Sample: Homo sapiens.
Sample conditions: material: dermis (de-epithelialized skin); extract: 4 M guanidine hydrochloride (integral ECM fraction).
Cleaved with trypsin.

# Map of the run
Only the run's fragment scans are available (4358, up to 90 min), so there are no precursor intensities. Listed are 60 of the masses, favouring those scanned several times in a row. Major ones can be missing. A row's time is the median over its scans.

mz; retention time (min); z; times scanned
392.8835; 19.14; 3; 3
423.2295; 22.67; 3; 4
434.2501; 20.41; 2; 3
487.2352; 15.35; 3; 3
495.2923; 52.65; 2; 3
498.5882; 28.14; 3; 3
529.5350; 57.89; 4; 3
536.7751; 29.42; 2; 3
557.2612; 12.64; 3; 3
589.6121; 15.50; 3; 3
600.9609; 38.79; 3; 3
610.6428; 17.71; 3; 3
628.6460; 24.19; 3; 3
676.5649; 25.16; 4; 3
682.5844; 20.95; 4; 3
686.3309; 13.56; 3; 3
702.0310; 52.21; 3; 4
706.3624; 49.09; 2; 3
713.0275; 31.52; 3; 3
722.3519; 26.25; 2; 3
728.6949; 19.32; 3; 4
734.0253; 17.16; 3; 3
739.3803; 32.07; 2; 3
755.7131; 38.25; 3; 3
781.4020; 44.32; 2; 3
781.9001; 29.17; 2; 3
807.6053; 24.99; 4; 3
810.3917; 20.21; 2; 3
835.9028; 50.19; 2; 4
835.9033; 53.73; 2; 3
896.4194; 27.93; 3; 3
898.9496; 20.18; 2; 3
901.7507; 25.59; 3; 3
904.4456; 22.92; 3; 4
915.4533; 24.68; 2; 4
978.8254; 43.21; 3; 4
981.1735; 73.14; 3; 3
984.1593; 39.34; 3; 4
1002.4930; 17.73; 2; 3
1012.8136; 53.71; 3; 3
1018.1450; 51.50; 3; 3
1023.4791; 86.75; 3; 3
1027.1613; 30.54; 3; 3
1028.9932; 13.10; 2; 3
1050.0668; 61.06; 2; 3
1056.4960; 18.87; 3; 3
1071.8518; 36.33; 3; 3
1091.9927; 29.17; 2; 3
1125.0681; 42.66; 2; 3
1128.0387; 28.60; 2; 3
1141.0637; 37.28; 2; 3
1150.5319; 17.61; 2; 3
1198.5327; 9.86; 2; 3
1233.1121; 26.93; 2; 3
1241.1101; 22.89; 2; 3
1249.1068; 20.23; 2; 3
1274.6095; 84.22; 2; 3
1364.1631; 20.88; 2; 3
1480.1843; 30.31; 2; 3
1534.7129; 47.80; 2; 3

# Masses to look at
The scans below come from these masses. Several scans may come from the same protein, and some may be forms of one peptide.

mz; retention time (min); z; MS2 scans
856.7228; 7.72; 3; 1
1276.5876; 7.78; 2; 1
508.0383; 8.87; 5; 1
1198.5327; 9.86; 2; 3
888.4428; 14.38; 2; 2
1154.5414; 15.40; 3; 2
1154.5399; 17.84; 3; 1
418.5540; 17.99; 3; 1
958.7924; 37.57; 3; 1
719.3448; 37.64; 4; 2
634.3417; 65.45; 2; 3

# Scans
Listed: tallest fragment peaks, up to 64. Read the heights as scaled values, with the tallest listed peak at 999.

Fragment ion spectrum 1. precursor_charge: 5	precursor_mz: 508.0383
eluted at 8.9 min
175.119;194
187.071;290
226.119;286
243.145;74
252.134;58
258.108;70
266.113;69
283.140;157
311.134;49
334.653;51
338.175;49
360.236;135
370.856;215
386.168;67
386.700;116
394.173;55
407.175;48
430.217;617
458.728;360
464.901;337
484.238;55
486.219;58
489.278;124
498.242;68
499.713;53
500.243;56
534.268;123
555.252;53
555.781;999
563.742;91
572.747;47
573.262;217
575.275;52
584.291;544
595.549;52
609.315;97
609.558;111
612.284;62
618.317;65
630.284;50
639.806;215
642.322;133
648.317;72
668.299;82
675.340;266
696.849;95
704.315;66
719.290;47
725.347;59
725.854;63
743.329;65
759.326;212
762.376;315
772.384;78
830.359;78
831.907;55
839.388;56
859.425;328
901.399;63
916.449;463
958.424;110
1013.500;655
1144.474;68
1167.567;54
Ion assignments: 175.119 is y(1) +R | 360.236 is y(3) +GK | 489.278 is y(4) +E | 618.317 is y(5) +E | 675.340 is y(6) +G | 338.175 is y(6)²⁺ | 762.376 is y(7) +S | 859.425 is y(8) +P | 430.217 is y(8)²⁺ | 916.449 is y(9) +G | 458.728 is y(9)²⁺ | 1013.500 is y(10) +P | 555.781 is y(11)²⁺ +P | 370.856 is y(11)³⁺ | 1167.567 is y(12) +G | 584.291 is y(12)²⁺ | 648.317 is y(13)²⁺ +Q | 696.849 is y(14)²⁺ +P | 464.901 is y(14)³⁺ | 187.071 is b(2) +GE | 573.262 is b(6) | 630.284 is b(7) +G | 759.326 is b(8) +E | 572.747 is b(13)²⁺ | 639.806 is y(13)-NH3²⁺ | 555.252 is b(6)-H2O | 499.713 is b(11)-H2O²⁺ | 563.742 is b(13)-H2O²⁺ | 226.119 is internal PQ | 243.145 is internal NK | 252.134 is internal GPP | 258.108 is internal P(+15.99)GS | 283.140 is internal GPQ | 386.168 is internal P(+15.99)GSAG | 534.268 is internal PQGPPG
Possible identities:
* GESGNKGEP(+15.99)GSAGPQGPPGPSGEEGKR (70%)

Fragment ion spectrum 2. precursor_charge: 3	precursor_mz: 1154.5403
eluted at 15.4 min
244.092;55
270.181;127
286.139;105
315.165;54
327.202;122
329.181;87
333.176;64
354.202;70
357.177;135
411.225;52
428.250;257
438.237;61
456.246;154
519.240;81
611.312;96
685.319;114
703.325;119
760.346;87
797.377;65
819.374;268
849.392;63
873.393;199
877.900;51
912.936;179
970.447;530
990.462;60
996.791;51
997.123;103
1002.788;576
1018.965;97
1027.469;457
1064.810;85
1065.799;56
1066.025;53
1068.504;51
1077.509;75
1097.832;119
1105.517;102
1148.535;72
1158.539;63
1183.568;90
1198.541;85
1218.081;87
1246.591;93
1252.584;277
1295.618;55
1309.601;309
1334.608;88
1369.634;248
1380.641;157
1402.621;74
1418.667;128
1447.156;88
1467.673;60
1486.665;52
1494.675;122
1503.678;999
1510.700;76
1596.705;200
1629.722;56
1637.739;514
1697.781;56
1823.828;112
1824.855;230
Ion assignments: 333.176 is y(3) +EGK | 519.240 is y(5) +GE | 703.325 is y(7) +PS | 760.346 is y(8) +G | 873.393 is y(9) +P(+15.99) | 970.447 is y(10) +P | 1027.469 is y(11) +G | 1252.584 is y(13) +PQ | 1309.601 is y(14) +G | 1380.641 is y(15) +A | 1467.673 is y(16) +S | 1637.739 is y(18) +P(+15.99)G | 819.374 is y(18)²⁺ | 1198.541 is y(26)²⁺ | 1334.608 is y(29)²⁺ +GSK | 1418.667 is y(31)²⁺ +PA | 1447.156 is y(32)²⁺ +G | 1503.678 is y(33)²⁺ +P(+15.99) | 1596.705 is y(35)²⁺ +GE | 1064.810 is y(35)³⁺ | 1097.832 is y(36)³⁺ +V | 270.181 is b(3) +GLV | 327.202 is b(4) +G | 456.246 is b(5) +E | 1510.700 is b(17) | 1824.855 is b(20) +KGE | 912.936 is b(20)²⁺ | 1105.517 is b(25)²⁺ | 1218.081 is b(27)²⁺ +PQ | 1246.591 is b(28)²⁺ +G | 1629.722 is b(36)²⁺ | 315.165 is y(3)-H2O | 685.319 is y(7)-H2O | 1494.675 is y(33)-H2O²⁺ | 438.237 is b(5)-H2O | 1068.504 is b(24)-NH3²⁺ | 428.250 is a(5) | 1148.535 is parent-H2O³⁺ | 286.139 is internal VGE
Possible identities:
* GLVGEP(+15.99)GPAGSKGESGNKGEP(+15.99)GSAGPQGPP(+15.99)GPSGEEGK (75%)

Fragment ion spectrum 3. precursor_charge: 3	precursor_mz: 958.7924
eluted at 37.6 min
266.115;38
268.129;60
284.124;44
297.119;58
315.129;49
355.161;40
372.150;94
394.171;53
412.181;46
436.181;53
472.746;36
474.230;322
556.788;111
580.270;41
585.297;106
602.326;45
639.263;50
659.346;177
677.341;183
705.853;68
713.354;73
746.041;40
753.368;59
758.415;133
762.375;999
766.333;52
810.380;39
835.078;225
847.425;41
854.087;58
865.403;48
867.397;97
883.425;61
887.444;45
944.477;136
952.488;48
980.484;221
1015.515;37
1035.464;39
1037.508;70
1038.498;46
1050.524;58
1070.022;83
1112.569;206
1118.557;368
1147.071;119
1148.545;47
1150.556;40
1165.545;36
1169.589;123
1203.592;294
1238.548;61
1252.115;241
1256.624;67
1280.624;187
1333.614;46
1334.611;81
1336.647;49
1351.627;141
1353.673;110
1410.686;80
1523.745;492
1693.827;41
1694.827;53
Ion assignments: 474.230 is y(4) | 602.326 is y(5) +K | 659.346 is y(6) +G | 758.415 is y(7) +V | 944.477 is y(9) +GE | 472.746 is y(9)²⁺ | 1015.515 is y(10) +A | 1112.569 is y(11) +P | 556.788 is y(11)²⁺ | 1169.589 is y(12) +G | 585.297 is y(12)²⁺ | 1256.624 is y(13) +S | 1353.673 is y(14) +P | 677.341 is y(14)²⁺ | 1410.686 is y(15) +G | 705.853 is y(15)²⁺ | 1523.745 is y(16) +P(+15.99) | 762.375 is y(16)²⁺ | 847.425 is y(18)²⁺ +GL | 1070.022 is y(22)²⁺ | 1118.557 is y(23)²⁺ +P | 1147.071 is y(24)²⁺ +G | 1203.592 is y(25)²⁺ +P(+15.99) | 1252.115 is y(26)²⁺ +P | 1280.624 is y(27)²⁺ +G | 854.087 is y(27)³⁺ | 315.129 is b(3) +GEQ | 372.150 is b(4) +G | 1238.548 is b(13) | 1351.627 is b(14) +L | 1336.647 is y(14)-NH3 | 753.368 is y(16)-H2O²⁺ | 297.119 is b(3)-H2O | 1333.614 is b(14)-H2O | 1334.611 is b(14)-NH3 | 268.129 is internal GPP(+15.99) | 355.161 is internal P(+15.99)GPS | 412.181 is internal EQGP
Possible identities:
* GEQGPP(+15.99)GPP(+15.99)GFQGLP(+15.99)GPSGPAGEVGKP(+15.99)GER (75%)

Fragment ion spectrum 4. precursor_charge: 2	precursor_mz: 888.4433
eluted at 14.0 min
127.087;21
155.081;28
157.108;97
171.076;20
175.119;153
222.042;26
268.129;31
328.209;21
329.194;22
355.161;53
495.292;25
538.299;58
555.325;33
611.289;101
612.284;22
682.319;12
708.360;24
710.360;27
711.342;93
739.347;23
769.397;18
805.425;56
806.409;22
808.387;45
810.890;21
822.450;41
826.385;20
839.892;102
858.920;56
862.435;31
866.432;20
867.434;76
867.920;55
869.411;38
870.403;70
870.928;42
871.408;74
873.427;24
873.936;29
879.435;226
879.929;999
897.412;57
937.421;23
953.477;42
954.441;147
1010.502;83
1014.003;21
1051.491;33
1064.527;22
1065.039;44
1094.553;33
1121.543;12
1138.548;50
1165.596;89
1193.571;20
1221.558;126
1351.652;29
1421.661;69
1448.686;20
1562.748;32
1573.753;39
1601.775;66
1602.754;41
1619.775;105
Ion assignments: 175.119 is y(1) +R | 555.325 is y(5) | 822.450 is y(8) +PP(+15.99)G | 1094.553 is y(12) | 1165.596 is y(13) +A | 1351.652 is y(15) +GE | 1562.748 is y(17) +PN | 1619.775 is y(18) +G | 611.289 is b(6) | 682.319 is b(7) +A | 739.347 is b(8) +G | 826.385 is b(9) +S | 897.412 is b(10) +A | 954.441 is b(11) +G | 1051.491 is b(12) +P | 1221.558 is b(14) +P(+15.99)G | 1601.775 is b(18) | 157.108 is y(1)-H2O | 538.299 is y(5)-NH3 | 708.360 is y(7)-NH3 | 805.425 is y(8)-NH3 | 862.435 is y(9)-NH3 | 1448.686 is y(16)-NH3 | 1602.754 is y(18)-NH3 | 937.421 is b(11)-NH3 | 1193.571 is a(14) | 879.435 is parent-H2O²⁺ | 879.929 is parent-NH3²⁺ | 127.087 is internal GP-CO | 155.081 is internal GP | 171.076 is internal P(+15.99)G | 268.129 is internal GPP(+15.99)
Possible identities:
* RGPNGEAGSAGPP(+15.99)GPP(+15.99)GLR (70%)

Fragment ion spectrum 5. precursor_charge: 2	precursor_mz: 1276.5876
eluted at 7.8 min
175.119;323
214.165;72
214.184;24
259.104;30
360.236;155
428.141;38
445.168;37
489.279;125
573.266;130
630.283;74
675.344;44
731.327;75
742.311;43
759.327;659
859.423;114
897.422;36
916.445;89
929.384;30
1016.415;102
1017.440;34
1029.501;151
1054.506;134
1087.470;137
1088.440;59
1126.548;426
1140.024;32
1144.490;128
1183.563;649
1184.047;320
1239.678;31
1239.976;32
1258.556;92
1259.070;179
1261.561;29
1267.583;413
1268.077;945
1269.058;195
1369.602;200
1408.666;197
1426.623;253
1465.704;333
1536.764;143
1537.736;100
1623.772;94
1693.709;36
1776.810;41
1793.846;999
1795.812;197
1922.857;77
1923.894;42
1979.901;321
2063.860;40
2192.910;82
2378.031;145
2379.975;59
Ion assignments: 175.119 is y(1) +R | 360.236 is y(3) +GK | 489.279 is y(4) +E | 675.344 is y(6) +GE | 859.423 is y(8) +PS | 916.445 is y(9) +G | 1029.501 is y(10) +P(+15.99) | 1126.548 is y(11) +P | 1183.563 is y(12) +G | 1408.666 is y(14) +PQ | 1465.704 is y(15) +G | 1536.764 is y(16) +A | 1623.772 is y(17) +S | 1793.846 is y(19) +P(+15.99)G | 897.422 is y(19)²⁺ | 1922.857 is y(20) +E | 1979.901 is y(21) +G | 1054.506 is y(22)²⁺ +K | 1140.024 is y(24)²⁺ +GN | 445.168 is b(5) | 573.266 is b(6) +K | 630.283 is b(7) +G | 759.327 is b(8) +E | 929.384 is b(10) +P(+15.99)G | 1016.415 is b(11) +S | 1087.470 is b(12) +A | 1144.490 is b(13) +G | 1369.602 is b(15) +PQ | 1426.623 is b(16) +G | 1693.709 is b(19) +PP(+15.99)G | 2063.860 is b(23) | 2192.910 is b(24) +E | 2378.031 is b(26) +GK | 1776.810 is y(19)-NH3 | 428.141 is b(5)-NH3 | 742.311 is b(8)-NH3 | 1088.440 is b(24)-NH3²⁺ | 731.327 is a(8) | 1267.583 is parent-H2O²⁺ | 1268.077 is parent-NH3²⁺ | 259.104 is internal SGN
Possible identities:
* GESGNKGEP(+15.99)GSAGPQGPP(+15.99)GPSGEEGKR (75%)

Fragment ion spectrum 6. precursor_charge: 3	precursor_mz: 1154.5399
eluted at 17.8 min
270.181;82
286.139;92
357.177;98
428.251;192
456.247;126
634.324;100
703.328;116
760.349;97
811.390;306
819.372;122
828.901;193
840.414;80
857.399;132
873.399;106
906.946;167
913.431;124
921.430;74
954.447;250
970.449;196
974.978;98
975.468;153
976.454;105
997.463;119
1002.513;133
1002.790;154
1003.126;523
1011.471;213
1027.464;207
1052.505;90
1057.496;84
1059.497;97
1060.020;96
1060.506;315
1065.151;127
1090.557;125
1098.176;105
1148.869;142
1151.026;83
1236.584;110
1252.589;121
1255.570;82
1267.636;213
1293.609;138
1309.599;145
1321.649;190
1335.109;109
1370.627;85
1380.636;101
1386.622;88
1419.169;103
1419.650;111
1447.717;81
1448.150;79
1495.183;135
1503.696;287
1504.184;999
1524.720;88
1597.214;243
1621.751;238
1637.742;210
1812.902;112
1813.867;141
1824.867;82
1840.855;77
Ion assignments: 703.328 is y(7) | 760.349 is y(8) +G | 873.399 is y(9) +P(+15.99) | 970.449 is y(10) +P | 1027.464 is y(11) +G | 1252.589 is y(13) +PQ | 1309.599 is y(14) +G | 1380.636 is y(15) +A | 1524.720 is y(17) +GS | 1637.742 is y(18) +P(+15.99) | 819.372 is y(18)²⁺ | 976.454 is y(21)²⁺ +KGE | 1503.696 is y(33)²⁺ | 270.181 is b(3) +GLV | 456.247 is b(5) +GE | 1824.867 is b(20) | 1495.183 is y(33)-NH3²⁺ | 1321.649 is b(15)-H2O | 811.390 is b(18)-NH3²⁺ | 1419.650 is b(32)-H2O²⁺ | 428.251 is a(5) | 1148.869 is parent-NH3³⁺ | 286.139 is internal VGE
Possible identities:
* GLVGEP(+15.99)GPAGSKGESGNKGEP(+15.99)GSAGPQGPP(+15.99)GPSGEEGK (30%)

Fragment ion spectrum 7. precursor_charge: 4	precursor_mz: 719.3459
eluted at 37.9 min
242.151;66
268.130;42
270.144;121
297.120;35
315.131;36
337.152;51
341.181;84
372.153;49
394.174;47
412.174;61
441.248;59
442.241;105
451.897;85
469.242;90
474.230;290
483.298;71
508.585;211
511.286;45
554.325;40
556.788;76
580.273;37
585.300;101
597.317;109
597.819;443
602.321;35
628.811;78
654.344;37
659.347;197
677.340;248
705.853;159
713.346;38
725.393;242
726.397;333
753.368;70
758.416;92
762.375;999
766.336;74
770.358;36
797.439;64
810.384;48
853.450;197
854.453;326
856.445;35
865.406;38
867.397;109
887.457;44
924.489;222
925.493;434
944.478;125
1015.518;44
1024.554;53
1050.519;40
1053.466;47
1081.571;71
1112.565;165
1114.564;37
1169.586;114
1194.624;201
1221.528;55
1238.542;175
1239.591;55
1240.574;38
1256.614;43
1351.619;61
Ion assignments: 474.230 is y(4) | 602.321 is y(5) +K | 659.347 is y(6) +G | 758.416 is y(7) +V | 887.457 is y(8) +E | 944.478 is y(9) +G | 1015.518 is y(10) +A | 1112.565 is y(11) +P | 556.788 is y(11)²⁺ | 1169.586 is y(12) +G | 585.300 is y(12)²⁺ | 1256.614 is y(13) +S | 628.811 is y(13)²⁺ | 677.340 is y(14)²⁺ +P | 451.897 is y(14)³⁺ | 705.853 is y(15)²⁺ +G | 762.375 is y(16)²⁺ +P(+15.99) | 508.585 is y(16)³⁺ | 315.131 is b(3) +GEQ | 372.153 is b(4) +G | 1053.466 is b(11) | 1238.542 is b(13) +QG | 1351.619 is b(14) +L | 1239.591 is y(13)-NH3 | 753.368 is y(16)-H2O²⁺ | 297.120 is b(3)-H2O | 1221.528 is b(13)-NH3 | 242.151 is internal KP(+15.99) | 268.130 is internal GPP(+15.99) | 341.181 is internal GLP(+15.99)G
Possible identities:
* GEQGPP(+15.99)GPP(+15.99)GFQGLP(+15.99)GPSGPAGEVGKP(+15.99)GER (60%)

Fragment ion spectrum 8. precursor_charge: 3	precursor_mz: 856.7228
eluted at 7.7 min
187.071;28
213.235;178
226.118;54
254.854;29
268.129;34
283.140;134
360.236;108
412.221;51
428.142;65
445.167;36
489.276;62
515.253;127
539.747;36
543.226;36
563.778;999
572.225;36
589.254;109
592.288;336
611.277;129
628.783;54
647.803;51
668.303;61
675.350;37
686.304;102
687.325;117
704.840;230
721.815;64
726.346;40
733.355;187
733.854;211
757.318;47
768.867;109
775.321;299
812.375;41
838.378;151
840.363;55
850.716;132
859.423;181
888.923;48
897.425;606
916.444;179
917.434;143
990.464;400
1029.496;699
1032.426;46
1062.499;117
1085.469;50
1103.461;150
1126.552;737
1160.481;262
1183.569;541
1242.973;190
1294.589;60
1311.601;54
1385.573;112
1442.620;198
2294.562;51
Ion assignments: no ion series assigned
Possible identities: unidentified

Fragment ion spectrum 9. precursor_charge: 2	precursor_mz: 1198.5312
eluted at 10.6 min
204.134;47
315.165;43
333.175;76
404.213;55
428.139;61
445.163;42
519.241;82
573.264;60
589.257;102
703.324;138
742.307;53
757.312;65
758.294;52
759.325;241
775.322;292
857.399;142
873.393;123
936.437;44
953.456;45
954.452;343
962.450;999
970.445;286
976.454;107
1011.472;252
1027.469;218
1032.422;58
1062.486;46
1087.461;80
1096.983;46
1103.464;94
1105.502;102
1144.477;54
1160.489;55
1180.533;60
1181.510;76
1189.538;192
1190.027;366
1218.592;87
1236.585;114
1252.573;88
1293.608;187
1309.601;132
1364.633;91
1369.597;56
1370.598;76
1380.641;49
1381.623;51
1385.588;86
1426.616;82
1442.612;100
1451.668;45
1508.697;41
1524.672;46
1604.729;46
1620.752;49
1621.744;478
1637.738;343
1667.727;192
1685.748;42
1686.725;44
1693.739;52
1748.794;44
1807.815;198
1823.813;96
Ion assignments: no ion series assigned
Possible identities: no confident match

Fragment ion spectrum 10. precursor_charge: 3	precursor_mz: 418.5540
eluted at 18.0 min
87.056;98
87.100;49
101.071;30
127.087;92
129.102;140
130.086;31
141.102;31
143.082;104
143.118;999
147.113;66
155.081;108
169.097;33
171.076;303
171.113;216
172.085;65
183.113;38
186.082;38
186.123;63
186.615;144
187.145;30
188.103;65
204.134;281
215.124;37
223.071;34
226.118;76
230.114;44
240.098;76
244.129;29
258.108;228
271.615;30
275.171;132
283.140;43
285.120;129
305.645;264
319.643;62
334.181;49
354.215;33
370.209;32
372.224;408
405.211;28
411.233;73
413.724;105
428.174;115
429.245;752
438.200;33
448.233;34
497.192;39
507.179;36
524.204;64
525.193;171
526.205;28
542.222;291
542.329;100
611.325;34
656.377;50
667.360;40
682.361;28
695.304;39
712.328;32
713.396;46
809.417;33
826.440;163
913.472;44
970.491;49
Ion assignments: 147.113 is y(1) +K | 204.134 is y(2) +G | 275.171 is y(3) +A | 372.224 is y(4) +P | 186.615 is y(4)²⁺ | 429.245 is y(5) +G | 215.124 is y(5)²⁺ | 542.329 is y(6) +I | 656.377 is y(7) +N | 713.396 is y(8) +G | 826.440 is y(9) +P(+15.99) | 413.724 is y(9)²⁺ | 913.472 is y(10) +S | 970.491 is y(11) +G | 171.113 is b(2) +GL | 712.328 is b(8) | 129.102 is y(1)-H2O | 130.086 is y(1)-NH3 | 186.123 is y(2)-H2O | 354.215 is y(4)-H2O | 809.417 is y(9)-NH3 | 405.211 is y(9)-NH3²⁺ | 448.233 is y(10)-H2O²⁺ | 695.304 is b(8)-NH3 | 143.118 is a(2) | 127.087 is internal GP-CO | 141.102 is internal PA-CO | 143.082 is internal P(+15.99)G-CO | 155.081 is internal GP | 169.097 is internal PA | 171.076 is internal P(+15.99)G | 226.118 is internal GPA | 240.098 is internal P(+15.99)GS-H2O | 258.108 is internal P(+15.99)GS | 283.140 is internal GPAG | 285.120 is internal P(+15.99)GN | 428.174 is internal P(+15.99)GSP(+15.99)G | 542.222 is internal P(+15.99)GSP(+15.99)GN | 87.056 is Imm-N
Possible identities:
* GLP(+15.99)GSP(+15.99)GNIGPAGK (90%)

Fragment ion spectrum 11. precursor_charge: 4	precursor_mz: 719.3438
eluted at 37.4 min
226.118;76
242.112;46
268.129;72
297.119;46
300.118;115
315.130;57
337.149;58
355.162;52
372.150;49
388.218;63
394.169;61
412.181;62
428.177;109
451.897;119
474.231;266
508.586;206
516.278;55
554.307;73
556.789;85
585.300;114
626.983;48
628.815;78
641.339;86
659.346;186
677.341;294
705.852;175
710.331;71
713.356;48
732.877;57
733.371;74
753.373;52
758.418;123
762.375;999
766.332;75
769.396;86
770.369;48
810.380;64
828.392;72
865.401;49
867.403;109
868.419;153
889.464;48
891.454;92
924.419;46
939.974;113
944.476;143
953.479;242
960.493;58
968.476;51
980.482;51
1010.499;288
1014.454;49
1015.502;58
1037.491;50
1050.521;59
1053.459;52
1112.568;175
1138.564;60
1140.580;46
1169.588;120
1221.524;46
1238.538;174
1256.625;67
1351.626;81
Ion assignments: 474.231 is y(4) | 659.346 is y(6) +GK | 758.418 is y(7) +V | 944.476 is y(9) +GE | 1112.568 is y(11) +PA | 556.789 is y(11)²⁺ | 1169.588 is y(12) +G | 585.300 is y(12)²⁺ | 1256.625 is y(13) +S | 628.815 is y(13)²⁺ | 677.341 is y(14)²⁺ +P | 451.897 is y(14)³⁺ | 705.852 is y(15)²⁺ +G | 762.375 is y(16)²⁺ +P(+15.99) | 508.586 is y(16)³⁺ | 315.130 is b(3) +GEQ | 372.150 is b(4) +G | 1053.459 is b(11) | 1238.538 is b(13) +QG | 1351.626 is b(14) +L | 641.339 is y(6)-H2O | 753.373 is y(16)-H2O²⁺ | 297.119 is b(3)-H2O | 1221.524 is b(13)-NH3 | 226.118 is internal GPA | 242.112 is internal GPS | 268.129 is internal GPP(+15.99) | 300.118 is internal P(+15.99)GE | 355.162 is internal P(+15.99)GPS | 412.181 is internal EQGP
Possible identities:
* GEQGPP(+15.99)GPP(+15.99)GFQGLP(+15.99)GPSGPAGEVGKP(+15.99)GER (60%)

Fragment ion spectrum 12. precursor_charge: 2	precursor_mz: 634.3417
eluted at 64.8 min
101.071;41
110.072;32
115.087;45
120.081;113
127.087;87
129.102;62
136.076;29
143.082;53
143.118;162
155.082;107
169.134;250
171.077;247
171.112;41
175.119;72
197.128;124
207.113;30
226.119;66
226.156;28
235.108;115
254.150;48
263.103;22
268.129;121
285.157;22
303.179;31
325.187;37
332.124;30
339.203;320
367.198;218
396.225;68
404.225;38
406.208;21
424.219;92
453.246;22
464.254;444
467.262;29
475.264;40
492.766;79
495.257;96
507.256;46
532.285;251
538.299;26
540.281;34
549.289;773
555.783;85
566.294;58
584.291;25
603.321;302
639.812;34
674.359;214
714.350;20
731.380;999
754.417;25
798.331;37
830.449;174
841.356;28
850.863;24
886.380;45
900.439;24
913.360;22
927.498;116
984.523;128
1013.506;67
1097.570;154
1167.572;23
Ion assignments: 175.119 is y(1) +R | 303.179 is y(3) +GA | 404.225 is y(4) +T | 475.264 is y(5) +A | 532.285 is y(6) +G | 603.321 is y(7) +A | 674.359 is y(8) +A | 731.380 is y(9) +G | 830.449 is y(10) +V | 927.498 is y(11) +P | 464.254 is y(11)²⁺ | 984.523 is y(12) +G | 492.766 is y(12)²⁺ | 1097.570 is y(13) +P(+15.99) | 549.289 is y(13)²⁺ | 171.112 is b(2) +GI | 714.350 is y(9)-NH3 | 540.281 is y(13)-H2O²⁺ | 143.118 is a(2) | 115.087 is internal AA-CO | 127.087 is internal GP-CO | 143.082 is internal AA | 155.082 is internal GP | 169.134 is internal PV-CO | 171.077 is internal P(+15.99)G | 197.128 is internal PV | 254.150 is internal GPV | 268.129 is internal P(+15.99)GP | 325.187 is internal PVGA | 367.198 is internal P(+15.99)GPV | 396.225 is internal PVGAA | 424.219 is internal P(+15.99)GPVG | 453.246 is internal PVGAAG | 495.257 is internal P(+15.99)GPVGA
Possible identities:
* GIP(+15.99)GPVGAAGATGAR (90%)

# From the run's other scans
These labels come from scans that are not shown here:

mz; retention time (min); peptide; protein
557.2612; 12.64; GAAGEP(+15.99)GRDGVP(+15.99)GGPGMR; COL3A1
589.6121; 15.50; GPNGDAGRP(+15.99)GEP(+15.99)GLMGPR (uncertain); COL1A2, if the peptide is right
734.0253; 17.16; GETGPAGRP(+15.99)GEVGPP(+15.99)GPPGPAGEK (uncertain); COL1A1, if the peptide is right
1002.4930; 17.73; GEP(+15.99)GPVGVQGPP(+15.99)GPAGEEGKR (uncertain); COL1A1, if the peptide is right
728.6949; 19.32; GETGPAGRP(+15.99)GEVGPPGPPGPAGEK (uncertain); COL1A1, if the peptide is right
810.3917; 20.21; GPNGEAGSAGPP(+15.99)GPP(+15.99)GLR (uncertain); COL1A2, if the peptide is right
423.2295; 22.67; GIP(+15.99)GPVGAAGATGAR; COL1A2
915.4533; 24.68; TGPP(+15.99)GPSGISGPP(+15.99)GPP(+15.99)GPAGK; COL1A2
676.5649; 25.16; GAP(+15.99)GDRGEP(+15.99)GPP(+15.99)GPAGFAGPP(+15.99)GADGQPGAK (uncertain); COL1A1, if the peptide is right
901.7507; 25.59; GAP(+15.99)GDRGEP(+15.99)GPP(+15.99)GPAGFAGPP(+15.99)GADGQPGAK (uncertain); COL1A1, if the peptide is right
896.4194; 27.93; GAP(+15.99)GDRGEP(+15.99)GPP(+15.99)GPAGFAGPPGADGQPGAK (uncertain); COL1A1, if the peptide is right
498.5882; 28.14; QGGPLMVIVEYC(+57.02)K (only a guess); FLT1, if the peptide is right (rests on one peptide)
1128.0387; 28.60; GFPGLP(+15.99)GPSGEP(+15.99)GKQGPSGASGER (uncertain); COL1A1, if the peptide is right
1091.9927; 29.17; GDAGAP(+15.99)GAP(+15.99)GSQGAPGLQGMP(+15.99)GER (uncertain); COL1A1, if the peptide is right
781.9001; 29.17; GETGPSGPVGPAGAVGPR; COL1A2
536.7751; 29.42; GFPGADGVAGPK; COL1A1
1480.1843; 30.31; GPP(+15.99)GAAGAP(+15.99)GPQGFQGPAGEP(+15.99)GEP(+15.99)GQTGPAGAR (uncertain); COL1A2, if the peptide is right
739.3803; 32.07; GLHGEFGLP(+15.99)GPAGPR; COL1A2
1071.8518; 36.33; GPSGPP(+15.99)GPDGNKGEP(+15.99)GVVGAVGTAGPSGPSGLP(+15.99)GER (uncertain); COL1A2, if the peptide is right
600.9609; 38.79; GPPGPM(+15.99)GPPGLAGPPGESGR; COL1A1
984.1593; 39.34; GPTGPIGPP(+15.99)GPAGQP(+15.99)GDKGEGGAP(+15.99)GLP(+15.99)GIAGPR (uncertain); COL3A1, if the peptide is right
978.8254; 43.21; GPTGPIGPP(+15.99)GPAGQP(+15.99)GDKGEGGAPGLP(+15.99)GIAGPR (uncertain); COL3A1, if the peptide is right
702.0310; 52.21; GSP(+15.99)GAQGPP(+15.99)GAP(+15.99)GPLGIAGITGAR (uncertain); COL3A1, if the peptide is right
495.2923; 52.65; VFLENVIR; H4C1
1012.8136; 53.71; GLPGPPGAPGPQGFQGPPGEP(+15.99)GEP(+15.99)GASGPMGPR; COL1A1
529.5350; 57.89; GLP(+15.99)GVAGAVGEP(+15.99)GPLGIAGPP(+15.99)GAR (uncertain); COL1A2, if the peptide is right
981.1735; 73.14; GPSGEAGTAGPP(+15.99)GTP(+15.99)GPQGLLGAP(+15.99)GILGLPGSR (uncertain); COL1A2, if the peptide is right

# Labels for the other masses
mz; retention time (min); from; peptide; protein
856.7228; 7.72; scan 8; unlabelled; -
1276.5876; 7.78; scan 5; GESGNKGEP(+15.99)GSAGPQGPP(+15.99)GPSGEEGKR (uncertain); COL1A2, if the peptide is right
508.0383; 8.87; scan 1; GESGNKGEP(+15.99)GSAGPQGPPGPSGEEGKR (uncertain); COL1A2, if the peptide is right
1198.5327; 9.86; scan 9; unlabelled; -
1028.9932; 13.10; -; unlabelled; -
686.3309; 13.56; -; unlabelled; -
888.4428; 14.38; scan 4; RGPNGEAGSAGPP(+15.99)GPP(+15.99)GLR (uncertain); COL1A2, if the peptide is right
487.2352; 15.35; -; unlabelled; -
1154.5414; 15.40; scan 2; GLVGEP(+15.99)GPAGSKGESGNKGEP(+15.99)GSAGPQGPP(+15.99)GPSGEEGK (uncertain); COL1A2, if the peptide is right
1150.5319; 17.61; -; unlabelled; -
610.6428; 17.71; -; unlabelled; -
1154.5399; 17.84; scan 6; GLVGEP(+15.99)GPAGSKGESGNKGEP(+15.99)GSAGPQGPP(+15.99)GPSGEEGK (only a guess); COL1A2, if the peptide is right
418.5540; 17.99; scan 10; GLP(+15.99)GSP(+15.99)GNIGPAGK; COL1A2
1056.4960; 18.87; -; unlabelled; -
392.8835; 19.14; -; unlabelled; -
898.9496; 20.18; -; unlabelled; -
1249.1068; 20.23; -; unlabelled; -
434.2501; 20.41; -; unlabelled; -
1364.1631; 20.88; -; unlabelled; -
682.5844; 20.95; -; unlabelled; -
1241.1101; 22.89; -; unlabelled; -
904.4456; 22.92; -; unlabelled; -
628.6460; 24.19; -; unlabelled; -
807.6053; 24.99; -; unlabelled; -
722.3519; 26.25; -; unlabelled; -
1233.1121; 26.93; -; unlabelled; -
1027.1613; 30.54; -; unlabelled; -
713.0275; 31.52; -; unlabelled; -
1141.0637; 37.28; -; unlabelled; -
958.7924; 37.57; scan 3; GEQGPP(+15.99)GPP(+15.99)GFQGLP(+15.99)GPSGPAGEVGKP(+15.99)GER (uncertain); COL1A2, if the peptide is right
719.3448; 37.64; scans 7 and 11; GEQGPP(+15.99)GPP(+15.99)GFQGLP(+15.99)GPSGPAGEVGKP(+15.99)GER (uncertain); COL1A2, if the peptide is right
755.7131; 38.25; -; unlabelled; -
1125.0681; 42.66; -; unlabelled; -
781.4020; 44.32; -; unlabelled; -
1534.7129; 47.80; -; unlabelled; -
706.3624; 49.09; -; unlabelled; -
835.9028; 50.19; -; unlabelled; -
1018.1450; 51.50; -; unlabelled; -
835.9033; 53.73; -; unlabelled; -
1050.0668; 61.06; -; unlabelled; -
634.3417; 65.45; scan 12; GIP(+15.99)GPVGAAGATGAR; COL1A2
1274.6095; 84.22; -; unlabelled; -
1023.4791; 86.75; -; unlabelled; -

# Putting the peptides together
- Scans 10 and 12: 2 peptides of Collagen alpha-2(I) chain (COL1A2, P08123). These scans cover residues 328-342 and 451-464 of its 1366 residues. Scans 1, 2, 3, 4, 5, 6, 7 and 11 may belong here too.